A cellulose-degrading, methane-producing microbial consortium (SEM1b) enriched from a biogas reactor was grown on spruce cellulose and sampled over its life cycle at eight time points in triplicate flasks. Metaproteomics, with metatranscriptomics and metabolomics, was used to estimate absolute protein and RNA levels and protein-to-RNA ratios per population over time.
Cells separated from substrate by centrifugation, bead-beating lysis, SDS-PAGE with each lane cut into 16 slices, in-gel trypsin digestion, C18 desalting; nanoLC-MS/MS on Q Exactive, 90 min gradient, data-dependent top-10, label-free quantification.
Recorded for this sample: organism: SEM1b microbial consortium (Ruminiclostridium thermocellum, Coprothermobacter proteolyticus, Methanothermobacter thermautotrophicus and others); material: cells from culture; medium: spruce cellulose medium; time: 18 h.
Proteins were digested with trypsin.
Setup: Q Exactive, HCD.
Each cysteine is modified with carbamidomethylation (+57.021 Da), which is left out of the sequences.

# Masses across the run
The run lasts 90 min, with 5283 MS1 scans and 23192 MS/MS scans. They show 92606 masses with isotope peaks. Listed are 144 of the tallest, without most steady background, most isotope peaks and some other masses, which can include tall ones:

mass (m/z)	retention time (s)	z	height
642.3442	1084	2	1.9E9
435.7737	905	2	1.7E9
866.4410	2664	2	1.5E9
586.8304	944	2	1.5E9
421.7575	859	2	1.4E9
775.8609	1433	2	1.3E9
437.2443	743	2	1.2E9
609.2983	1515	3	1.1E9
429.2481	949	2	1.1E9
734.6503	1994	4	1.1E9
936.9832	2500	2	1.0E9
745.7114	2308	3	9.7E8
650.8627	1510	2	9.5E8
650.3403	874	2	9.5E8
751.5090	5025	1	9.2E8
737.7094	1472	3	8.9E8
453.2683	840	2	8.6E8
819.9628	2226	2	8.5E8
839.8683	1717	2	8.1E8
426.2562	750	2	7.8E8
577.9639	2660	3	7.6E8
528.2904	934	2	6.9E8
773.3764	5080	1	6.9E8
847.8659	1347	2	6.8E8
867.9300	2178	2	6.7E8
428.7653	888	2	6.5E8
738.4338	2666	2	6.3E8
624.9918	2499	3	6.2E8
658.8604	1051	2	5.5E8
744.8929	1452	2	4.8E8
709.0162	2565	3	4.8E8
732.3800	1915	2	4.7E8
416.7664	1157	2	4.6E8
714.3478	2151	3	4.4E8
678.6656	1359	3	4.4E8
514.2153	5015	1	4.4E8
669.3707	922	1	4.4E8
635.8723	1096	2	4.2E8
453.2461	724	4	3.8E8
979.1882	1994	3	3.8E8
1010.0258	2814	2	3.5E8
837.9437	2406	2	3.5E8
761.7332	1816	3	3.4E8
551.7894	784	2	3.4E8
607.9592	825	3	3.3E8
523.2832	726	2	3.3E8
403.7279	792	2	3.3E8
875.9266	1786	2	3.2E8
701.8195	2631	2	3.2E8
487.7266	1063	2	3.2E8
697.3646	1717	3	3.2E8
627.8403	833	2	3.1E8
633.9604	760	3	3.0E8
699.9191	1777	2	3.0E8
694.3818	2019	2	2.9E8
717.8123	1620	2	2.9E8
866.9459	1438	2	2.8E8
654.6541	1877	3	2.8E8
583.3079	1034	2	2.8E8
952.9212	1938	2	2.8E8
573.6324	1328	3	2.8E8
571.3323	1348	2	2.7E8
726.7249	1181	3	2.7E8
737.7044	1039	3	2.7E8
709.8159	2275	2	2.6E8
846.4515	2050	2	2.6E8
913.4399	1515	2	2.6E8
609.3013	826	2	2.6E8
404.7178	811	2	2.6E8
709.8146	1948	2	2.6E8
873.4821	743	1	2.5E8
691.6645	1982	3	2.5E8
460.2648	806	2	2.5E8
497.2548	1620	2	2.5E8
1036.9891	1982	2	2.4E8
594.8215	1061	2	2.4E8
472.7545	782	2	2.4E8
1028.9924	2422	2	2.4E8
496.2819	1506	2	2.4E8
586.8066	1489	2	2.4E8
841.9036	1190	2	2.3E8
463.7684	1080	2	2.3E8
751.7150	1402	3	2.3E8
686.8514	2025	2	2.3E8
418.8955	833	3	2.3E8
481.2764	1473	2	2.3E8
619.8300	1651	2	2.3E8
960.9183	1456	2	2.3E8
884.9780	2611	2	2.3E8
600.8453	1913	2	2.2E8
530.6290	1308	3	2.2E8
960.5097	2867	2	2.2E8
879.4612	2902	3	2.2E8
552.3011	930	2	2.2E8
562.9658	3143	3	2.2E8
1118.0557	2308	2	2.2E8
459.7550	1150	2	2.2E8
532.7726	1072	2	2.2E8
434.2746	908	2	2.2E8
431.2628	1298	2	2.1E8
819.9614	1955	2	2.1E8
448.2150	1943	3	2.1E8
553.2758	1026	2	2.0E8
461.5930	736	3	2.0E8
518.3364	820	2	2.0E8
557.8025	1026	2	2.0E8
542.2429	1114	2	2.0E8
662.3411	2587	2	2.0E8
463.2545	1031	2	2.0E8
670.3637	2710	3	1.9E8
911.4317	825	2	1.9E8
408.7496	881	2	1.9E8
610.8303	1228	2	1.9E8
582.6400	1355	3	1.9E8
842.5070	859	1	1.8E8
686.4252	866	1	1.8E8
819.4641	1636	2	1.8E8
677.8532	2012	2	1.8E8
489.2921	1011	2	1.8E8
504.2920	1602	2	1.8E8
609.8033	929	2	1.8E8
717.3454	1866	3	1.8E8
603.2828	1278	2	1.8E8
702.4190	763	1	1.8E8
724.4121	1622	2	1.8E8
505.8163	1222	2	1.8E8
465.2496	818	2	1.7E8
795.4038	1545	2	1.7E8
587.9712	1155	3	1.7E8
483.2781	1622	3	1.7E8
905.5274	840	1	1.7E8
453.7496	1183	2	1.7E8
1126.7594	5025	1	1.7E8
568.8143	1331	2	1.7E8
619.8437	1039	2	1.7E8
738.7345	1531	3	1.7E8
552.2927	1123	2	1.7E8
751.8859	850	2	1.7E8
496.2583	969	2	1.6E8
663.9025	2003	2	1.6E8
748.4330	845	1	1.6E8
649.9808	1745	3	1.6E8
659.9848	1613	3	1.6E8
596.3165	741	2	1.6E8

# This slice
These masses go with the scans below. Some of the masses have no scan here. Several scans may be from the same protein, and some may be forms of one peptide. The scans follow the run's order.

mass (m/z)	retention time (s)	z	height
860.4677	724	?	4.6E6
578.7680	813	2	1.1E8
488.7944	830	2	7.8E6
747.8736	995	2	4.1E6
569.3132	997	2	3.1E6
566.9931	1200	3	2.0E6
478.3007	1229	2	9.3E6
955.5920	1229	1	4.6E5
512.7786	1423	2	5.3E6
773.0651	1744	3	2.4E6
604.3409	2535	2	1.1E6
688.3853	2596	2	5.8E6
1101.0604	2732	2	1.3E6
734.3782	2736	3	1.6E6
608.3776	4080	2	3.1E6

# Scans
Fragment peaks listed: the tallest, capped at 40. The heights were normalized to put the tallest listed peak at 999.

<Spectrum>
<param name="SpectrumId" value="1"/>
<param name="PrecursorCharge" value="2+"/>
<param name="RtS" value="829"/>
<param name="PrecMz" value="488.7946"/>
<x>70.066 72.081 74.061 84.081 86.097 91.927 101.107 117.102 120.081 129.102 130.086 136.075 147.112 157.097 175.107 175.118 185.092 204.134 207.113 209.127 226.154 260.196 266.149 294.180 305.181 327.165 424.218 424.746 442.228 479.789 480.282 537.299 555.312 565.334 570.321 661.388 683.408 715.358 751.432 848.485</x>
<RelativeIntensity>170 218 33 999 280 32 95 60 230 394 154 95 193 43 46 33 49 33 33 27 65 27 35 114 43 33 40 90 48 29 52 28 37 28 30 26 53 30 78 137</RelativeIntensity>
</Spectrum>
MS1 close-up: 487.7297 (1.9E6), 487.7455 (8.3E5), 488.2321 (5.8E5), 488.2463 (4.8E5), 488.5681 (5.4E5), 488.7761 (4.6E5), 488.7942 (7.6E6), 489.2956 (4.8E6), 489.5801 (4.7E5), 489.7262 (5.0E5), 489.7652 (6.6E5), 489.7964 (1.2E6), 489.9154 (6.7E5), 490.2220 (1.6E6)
Likeliest peptide: KPSVSAIFK 99%
From: Aspartate--tRNA(Asp/Asn) ligase (aspS, O26328, Methanothermobacter thermautotrophicus)
Matched peaks:
70.066: P immonium
72.081: V immonium
84.081: K-NH3 immonium
86.097: L/I immonium
101.107: a1
120.081: F immonium
129.102: y1-H2O
130.086: y1-NH3
147.112: y1
157.097: int. PS-CO
185.092: int. PS
209.127: b2-NH3
226.154: b2
294.180: y2
424.746: y8²⁺
442.228: int. PSVSA
479.789: precursor-H2O²⁺
480.282: precursor-NH3²⁺
555.312: int. PSVSAI
565.334: y5
570.321: b6
683.408: b7
751.432: y7
848.485: y8

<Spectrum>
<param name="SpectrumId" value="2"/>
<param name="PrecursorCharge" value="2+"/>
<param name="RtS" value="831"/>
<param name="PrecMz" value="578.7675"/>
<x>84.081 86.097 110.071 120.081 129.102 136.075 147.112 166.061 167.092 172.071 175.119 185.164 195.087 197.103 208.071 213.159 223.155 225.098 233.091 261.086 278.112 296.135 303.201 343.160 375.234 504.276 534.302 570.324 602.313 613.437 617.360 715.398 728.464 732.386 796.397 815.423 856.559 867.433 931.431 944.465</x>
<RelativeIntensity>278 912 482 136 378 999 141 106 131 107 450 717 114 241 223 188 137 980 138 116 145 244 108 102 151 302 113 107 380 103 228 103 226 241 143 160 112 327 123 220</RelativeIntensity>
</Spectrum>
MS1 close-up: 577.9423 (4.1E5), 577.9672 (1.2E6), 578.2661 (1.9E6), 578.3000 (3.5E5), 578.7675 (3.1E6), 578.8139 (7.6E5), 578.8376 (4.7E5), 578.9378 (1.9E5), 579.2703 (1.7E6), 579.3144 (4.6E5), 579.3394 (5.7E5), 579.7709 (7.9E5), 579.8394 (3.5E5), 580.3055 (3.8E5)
Likeliest peptide: no peptide assigned

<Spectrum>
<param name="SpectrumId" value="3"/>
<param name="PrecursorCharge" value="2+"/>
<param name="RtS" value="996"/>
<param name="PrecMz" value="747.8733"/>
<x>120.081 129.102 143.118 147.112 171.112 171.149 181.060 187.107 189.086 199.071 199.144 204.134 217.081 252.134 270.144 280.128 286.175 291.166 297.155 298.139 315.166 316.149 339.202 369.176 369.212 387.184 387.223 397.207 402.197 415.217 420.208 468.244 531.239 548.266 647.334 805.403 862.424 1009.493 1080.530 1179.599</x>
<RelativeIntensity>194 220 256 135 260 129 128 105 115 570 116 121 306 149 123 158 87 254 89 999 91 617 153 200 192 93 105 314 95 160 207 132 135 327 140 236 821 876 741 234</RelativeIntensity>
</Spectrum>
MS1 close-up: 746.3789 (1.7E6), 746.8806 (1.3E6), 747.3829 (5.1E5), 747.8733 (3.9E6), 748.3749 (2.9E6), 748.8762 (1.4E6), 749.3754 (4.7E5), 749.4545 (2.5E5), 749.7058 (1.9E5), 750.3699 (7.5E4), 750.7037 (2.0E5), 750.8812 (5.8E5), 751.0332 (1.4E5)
Likeliest peptide: ESVVAFGGTVQESGK 99%
From: Aspartate--tRNA(Asp/Asn) ligase (aspS, O26328, Methanothermobacter thermautotrophicus)
Matched peaks:
120.081: F immonium
129.102: y1-H2O
143.118: int. VA-CO
147.112: y1
171.112: int. VA
171.149: int. VV-CO
187.107: y2-NH3
189.086: a2
199.071: b2-H2O
199.144: int. VV
204.134: y2
217.081: b2
286.175: int. SVV
291.166: y3
298.139: b3-H2O
315.166: int. GGTV
316.149: b3
387.223: a4
397.207: b4-H2O
402.197: y4-H2O
415.217: b4
420.208: y4
468.244: b5-H2O
531.239: y5-NH3
548.266: y5
647.334: y6
805.403: y8
862.424: y9
1009.493: y10
1080.530: y11
1179.599: y12

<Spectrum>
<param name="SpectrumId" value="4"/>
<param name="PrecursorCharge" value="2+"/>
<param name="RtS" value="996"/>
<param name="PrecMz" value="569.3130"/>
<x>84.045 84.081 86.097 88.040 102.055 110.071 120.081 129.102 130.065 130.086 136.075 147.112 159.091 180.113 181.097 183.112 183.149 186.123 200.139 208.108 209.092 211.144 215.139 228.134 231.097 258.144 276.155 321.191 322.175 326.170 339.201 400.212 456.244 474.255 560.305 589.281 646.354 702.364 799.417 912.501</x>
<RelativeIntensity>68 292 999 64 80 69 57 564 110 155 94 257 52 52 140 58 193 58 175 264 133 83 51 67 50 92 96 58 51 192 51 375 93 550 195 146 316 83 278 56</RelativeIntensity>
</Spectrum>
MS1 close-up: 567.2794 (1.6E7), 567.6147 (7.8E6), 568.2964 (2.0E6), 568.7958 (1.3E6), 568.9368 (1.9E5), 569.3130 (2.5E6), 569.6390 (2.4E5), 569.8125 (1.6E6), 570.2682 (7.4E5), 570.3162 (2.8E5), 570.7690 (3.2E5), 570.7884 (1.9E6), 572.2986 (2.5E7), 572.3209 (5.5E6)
Likeliest peptide: QPLPLDPTEK 99%
From: Aspartate--tRNA(Asp/Asn) ligase (aspS, O26328, Methanothermobacter thermautotrophicus)
Matched peaks:
84.045: E-H2O immonium
84.081: K-NH3 immonium
86.097: L/I immonium
88.040: D immonium
102.055: E immonium
129.102: y1-H2O
130.086: y1-NH3
147.112: y1
183.149: int. PL-CO
208.108: b2-H2O
209.092: b2-NH3
211.144: int. PL
231.097: int. TE
258.144: y2-H2O
276.155: y2
321.191: b3-H2O
322.175: b3-NH3
326.170: int. PLD
339.201: b3
400.212: y7²⁺
456.244: y4-H2O
474.255: y4
560.305: precursor-H2O²⁺
589.281: y5
646.354: b6-H2O
702.364: y6
799.417: y7
912.501: y8

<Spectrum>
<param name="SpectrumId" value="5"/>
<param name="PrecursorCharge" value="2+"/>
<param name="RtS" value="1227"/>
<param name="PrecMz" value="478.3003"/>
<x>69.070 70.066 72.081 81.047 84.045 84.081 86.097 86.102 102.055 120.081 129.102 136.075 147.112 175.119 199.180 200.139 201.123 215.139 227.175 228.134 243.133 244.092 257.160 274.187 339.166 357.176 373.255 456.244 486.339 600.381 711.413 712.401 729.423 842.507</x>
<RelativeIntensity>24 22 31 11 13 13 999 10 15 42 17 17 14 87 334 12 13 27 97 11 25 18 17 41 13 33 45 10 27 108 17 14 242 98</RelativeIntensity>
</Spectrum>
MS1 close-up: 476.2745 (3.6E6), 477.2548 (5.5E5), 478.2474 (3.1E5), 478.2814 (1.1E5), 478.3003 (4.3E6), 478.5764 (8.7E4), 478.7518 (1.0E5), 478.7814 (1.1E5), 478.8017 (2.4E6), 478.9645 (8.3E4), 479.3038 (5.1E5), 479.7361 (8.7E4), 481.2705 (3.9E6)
Likeliest peptide: ILENLVVR 99%
From: Aspartate--tRNA(Asp/Asn) ligase (aspS, O26328, Methanothermobacter thermautotrophicus)
Matched peaks:
72.081: V immonium
84.045: E-H2O immonium
86.097: L/I immonium
102.055: E immonium
175.119: y1
199.180: a2
200.139: int. NL-CO
215.139: int. LE-CO
227.175: b2
228.134: int. NL
243.133: int. LE
244.092: int. EN
257.160: y2-NH3
274.187: y2
339.166: int. LEN-H2O
357.176: int. LEN
373.255: y3
456.244: int. ENLV
486.339: y4
600.381: y5
711.413: y6-H2O
712.401: y6-NH3
729.423: y6
842.507: y7

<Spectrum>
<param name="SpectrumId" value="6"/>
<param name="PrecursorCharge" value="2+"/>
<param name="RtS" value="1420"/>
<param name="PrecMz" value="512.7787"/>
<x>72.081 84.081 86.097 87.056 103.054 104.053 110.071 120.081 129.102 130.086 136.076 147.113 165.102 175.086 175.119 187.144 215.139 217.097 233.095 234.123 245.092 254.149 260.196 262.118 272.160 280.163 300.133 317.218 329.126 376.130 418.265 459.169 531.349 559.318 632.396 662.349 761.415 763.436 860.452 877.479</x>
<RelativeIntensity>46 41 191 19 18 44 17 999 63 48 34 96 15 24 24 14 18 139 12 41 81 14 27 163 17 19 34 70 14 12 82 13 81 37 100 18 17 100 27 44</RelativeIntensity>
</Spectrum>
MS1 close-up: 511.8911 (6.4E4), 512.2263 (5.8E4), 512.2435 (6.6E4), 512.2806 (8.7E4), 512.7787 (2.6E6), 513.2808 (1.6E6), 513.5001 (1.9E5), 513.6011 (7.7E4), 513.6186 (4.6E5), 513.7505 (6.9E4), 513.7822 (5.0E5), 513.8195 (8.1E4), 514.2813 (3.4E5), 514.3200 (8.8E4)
Likeliest peptide: FNMTLTGLK 99%
From: Aspartate--tRNA(Asp/Asn) ligase (aspS, O26328, Methanothermobacter thermautotrophicus)
Matched peaks:
84.081: K-NH3 immonium
86.097: L/I immonium
87.056: N immonium
104.053: M immonium
120.081: F immonium
129.102: y1-H2O
130.086: y1-NH3
147.113: y1
187.144: int. TL-CO
215.139: int. TL
233.095: int. MT
234.123: a2
245.092: b2-NH3
254.149: int. LTG-H2O
260.196: y2
262.118: b2
272.160: int. LTG
317.218: y3
376.130: b3-NH3
418.265: y4
531.349: y5
632.396: y6
763.436: y7
860.452: y8-NH3
877.479: y8

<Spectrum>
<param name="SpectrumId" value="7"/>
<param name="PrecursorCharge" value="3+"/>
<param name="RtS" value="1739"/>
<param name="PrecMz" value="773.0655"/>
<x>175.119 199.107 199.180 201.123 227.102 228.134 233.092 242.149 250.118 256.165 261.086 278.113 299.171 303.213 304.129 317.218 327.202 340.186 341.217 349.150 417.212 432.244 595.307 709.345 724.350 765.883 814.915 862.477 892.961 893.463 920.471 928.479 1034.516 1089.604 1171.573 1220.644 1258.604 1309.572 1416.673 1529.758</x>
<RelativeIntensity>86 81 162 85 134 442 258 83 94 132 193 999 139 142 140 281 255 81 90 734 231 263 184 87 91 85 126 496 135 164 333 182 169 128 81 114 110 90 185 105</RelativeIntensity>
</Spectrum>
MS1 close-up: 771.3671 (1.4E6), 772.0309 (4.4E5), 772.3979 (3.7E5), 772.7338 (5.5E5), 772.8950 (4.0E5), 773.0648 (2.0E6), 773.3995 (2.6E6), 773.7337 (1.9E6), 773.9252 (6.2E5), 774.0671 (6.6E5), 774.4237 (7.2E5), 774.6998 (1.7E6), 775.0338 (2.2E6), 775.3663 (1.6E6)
Likeliest peptide: unidentified

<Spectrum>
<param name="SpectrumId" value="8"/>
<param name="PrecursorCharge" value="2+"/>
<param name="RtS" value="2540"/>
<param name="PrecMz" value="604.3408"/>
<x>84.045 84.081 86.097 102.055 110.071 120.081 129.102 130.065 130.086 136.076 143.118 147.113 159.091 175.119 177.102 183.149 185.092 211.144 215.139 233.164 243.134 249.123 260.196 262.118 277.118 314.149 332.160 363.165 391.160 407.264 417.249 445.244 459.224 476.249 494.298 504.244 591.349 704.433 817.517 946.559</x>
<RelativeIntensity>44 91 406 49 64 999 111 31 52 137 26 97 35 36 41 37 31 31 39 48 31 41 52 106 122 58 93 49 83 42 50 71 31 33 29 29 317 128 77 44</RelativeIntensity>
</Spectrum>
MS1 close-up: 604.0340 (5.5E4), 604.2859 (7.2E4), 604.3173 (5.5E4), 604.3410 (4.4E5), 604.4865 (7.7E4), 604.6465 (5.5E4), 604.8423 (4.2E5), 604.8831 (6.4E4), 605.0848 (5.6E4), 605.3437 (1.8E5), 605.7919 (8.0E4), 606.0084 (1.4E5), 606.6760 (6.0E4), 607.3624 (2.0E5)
Likeliest peptide: GGFEIIPSFLK 99%
From: Aspartate--tRNA(Asp/Asn) ligase (aspS, O26328, Methanothermobacter thermautotrophicus)
Matched peaks:
84.045: E-H2O immonium
84.081: K-NH3 immonium
86.097: L/I immonium
102.055: E immonium
120.081: F immonium
129.102: y1-H2O
130.086: y1-NH3
147.113: y1
183.149: int. IP-CO
185.092: int. PS
211.144: int. IP
215.139: int. EI-CO
243.134: int. EI
249.123: int. FE-CO
260.196: y2
262.118: b3
277.118: int. FE
314.149: int. PSF-H2O
332.160: int. PSF
363.165: a4
391.160: b4
407.264: y3
445.244: int. IPSF
476.249: a5
494.298: y4
504.244: b5
591.349: y5
704.433: y6
817.517: y7
946.559: y8

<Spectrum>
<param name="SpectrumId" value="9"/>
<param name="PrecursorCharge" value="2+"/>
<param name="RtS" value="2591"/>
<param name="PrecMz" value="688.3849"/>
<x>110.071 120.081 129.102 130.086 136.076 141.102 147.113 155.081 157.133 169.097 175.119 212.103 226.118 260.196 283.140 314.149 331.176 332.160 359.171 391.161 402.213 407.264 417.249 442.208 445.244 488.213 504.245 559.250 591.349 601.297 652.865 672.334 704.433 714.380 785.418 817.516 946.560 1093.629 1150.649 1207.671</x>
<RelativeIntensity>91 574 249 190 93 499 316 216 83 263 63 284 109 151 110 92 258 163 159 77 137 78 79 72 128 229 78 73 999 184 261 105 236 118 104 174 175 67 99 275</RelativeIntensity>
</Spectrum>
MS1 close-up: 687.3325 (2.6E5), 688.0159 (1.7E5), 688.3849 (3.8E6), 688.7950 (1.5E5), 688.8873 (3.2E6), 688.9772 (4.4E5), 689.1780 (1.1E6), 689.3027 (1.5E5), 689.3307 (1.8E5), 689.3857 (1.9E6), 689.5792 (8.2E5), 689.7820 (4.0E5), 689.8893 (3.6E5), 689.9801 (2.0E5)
Against scan 8, this peptide measures about 168.09 Da heavier. Shared peaks include that scan's y1, y2, y3, y5, y6, y7 and y8. Shifted by that mass: that scan's b4 to 559.250 (b6 here), b5 to 672.334 (b7 here).
Likeliest peptide: APGGFEIIPSFLK 99%
From: Aspartate--tRNA(Asp/Asn) ligase (aspS, O26328, Methanothermobacter thermautotrophicus)
Matched peaks:
120.081: F immonium
129.102: y1-H2O
130.086: y1-NH3
141.102: a2
147.113: y1
155.081: int. PG
169.097: b2
212.103: int. PGG
226.118: b3
260.196: y2
283.140: b4
314.149: int. PSF-H2O
332.160: int. PSF
359.171: int. PGGF
391.161: int. GGFE
407.264: y3
445.244: int. IPSF
488.213: int. PGGFE
559.250: b6
591.349: y5
601.297: int. PGGFEI
652.865: y12²⁺
672.334: b7
704.433: y6
785.418: b8
817.516: y7
946.560: y8
1093.629: y9
1150.649: y10
1207.671: y11

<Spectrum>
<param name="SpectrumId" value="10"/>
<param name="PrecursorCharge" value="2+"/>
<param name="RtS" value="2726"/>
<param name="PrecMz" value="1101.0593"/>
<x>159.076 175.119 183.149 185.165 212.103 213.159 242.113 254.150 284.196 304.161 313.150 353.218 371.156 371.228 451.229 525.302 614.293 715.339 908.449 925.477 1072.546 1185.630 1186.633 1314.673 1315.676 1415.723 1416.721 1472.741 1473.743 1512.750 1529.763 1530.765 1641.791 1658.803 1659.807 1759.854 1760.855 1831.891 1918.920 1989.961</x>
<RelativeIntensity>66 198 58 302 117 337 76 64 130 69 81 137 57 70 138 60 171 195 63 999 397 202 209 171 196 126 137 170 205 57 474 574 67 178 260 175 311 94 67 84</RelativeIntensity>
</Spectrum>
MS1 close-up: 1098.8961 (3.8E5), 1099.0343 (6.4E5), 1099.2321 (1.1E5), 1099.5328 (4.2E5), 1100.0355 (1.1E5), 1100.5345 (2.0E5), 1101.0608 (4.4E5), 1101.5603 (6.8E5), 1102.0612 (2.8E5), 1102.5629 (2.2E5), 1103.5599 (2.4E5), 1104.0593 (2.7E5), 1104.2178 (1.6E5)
Likeliest peptide: LVASATEGGTELFPITYFER 99%
From: Aspartate--tRNA(Asp/Asn) ligase (aspS, O26328, Methanothermobacter thermautotrophicus)
Matched peaks:
159.076: int. AS
175.119: y1
185.165: a2
213.159: b2
284.196: b3
304.161: y2
353.218: b4-H2O
371.228: b4
451.229: y3
525.302: b6-H2O
614.293: y4
715.339: y5
908.449: y7-NH3
925.477: y7
1072.546: y8
1185.630: y9
1186.633: y9 13C
1314.673: y10
1315.676: y10 13C
1415.723: y11
1416.721: y11 13C
1472.741: y12
1473.743: y12 13C
1529.763: y13
1530.765: y13 13C
1641.791: y14-NH3
1658.803: y14
1659.807: y14 13C
1759.854: y15
1760.855: y15 13C

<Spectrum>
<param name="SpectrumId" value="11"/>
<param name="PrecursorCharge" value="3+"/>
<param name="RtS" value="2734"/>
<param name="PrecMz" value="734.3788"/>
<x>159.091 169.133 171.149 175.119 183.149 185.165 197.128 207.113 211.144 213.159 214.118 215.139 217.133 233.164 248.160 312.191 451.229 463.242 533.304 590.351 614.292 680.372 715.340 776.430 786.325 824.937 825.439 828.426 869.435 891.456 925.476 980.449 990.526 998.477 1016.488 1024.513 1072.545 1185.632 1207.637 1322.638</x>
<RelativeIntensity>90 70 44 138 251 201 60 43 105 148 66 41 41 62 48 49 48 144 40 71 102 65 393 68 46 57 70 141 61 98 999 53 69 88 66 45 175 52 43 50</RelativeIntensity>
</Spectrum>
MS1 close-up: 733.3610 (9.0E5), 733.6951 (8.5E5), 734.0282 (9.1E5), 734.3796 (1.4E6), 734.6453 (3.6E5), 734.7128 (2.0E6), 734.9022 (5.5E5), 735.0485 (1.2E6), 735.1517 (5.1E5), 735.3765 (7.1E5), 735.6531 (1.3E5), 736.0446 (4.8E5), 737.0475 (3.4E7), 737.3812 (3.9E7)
Same neutral mass as scan 10, at another charge and at about the same time. Recurring here: scan 10's b2, y1, y3, y4, y5, y7, y8 and y9.
Likeliest peptide: LVASATEGGTELFPITYFER 90%
From: Aspartate--tRNA(Asp/Asn) ligase (aspS, O26328, Methanothermobacter thermautotrophicus)
Matched peaks:
175.119: y1
183.149: int. PI-CO
185.165: a2
197.128: int. IT-H2O
211.144: int. PI
213.159: b2
215.139: int. IT
312.191: int. PIT
451.229: y3
463.242: y7²⁺
614.292: y4
715.340: y5
828.426: y6
869.435: b10-H2O
925.476: y7
998.477: b11-H2O
1016.488: b11
1072.545: y8
1185.632: y9

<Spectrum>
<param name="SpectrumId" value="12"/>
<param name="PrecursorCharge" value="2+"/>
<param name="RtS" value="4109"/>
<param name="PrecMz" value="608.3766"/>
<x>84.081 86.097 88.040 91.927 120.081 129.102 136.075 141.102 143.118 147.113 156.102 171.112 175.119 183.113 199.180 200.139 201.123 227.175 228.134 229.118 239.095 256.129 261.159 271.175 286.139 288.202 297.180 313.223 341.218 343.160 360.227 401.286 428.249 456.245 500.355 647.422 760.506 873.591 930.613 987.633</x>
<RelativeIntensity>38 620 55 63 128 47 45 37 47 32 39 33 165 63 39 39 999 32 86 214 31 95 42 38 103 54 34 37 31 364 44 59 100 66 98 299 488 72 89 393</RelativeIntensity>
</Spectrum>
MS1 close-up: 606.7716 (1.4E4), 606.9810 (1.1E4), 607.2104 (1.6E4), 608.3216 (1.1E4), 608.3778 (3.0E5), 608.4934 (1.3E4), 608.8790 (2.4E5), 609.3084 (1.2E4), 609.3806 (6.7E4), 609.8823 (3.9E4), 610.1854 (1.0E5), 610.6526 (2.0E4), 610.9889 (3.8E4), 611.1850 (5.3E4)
Likeliest peptide: DLGGIIFVLLR 99%
From: Aspartate--tRNA(Asp/Asn) ligase (aspS, O26328, Methanothermobacter thermautotrophicus)
Matched peaks:
86.097: L/I immonium
88.040: a1
120.081: F immonium
143.118: int. LG-CO
171.112: int. LG
175.119: y1
199.180: int. II-CO
201.123: a2
227.175: int. II
228.134: int. LGG
229.118: b2
261.159: int. IF
271.175: y2-NH3
286.139: b3
288.202: y2
341.218: int. LGGI
343.160: b4
360.227: int. IFV
401.286: y3
428.249: a5
456.245: b5
500.355: y4
647.422: y5
760.506: y6
873.591: y7
930.613: y8
987.633: y9

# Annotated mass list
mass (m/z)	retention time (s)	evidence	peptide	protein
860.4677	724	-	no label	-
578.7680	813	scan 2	no label	-
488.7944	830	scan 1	KPSVSAIFK	aspS
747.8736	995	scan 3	ESVVAFGGTVQESGK	aspS
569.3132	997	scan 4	QPLPLDPTEK	aspS
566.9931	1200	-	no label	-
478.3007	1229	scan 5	ILENLVVR	aspS
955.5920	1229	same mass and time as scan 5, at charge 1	ILENLVVR	aspS
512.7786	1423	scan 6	FNMTLTGLK	aspS
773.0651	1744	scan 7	no label	-
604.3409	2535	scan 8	GGFEIIPSFLK	aspS
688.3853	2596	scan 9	APGGFEIIPSFLK	aspS
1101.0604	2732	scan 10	LVASATEGGTELFPITYFER	aspS
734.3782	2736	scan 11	LVASATEGGTELFPITYFER	aspS
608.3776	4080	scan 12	DLGGIIFVLLR	aspS

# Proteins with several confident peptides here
- Scans 1, 3, 4, 5, 6, 8, 9, 10, 11 and 12: 9 peptides of Aspartate--tRNA(Asp/Asn) ligase (aspS, O26328, Methanothermobacter thermautotrophicus). These scans cover residues 35-45, 74-101, 108-117, 135-143, 169-188, 250-257 and 412-420 of its 437 residues.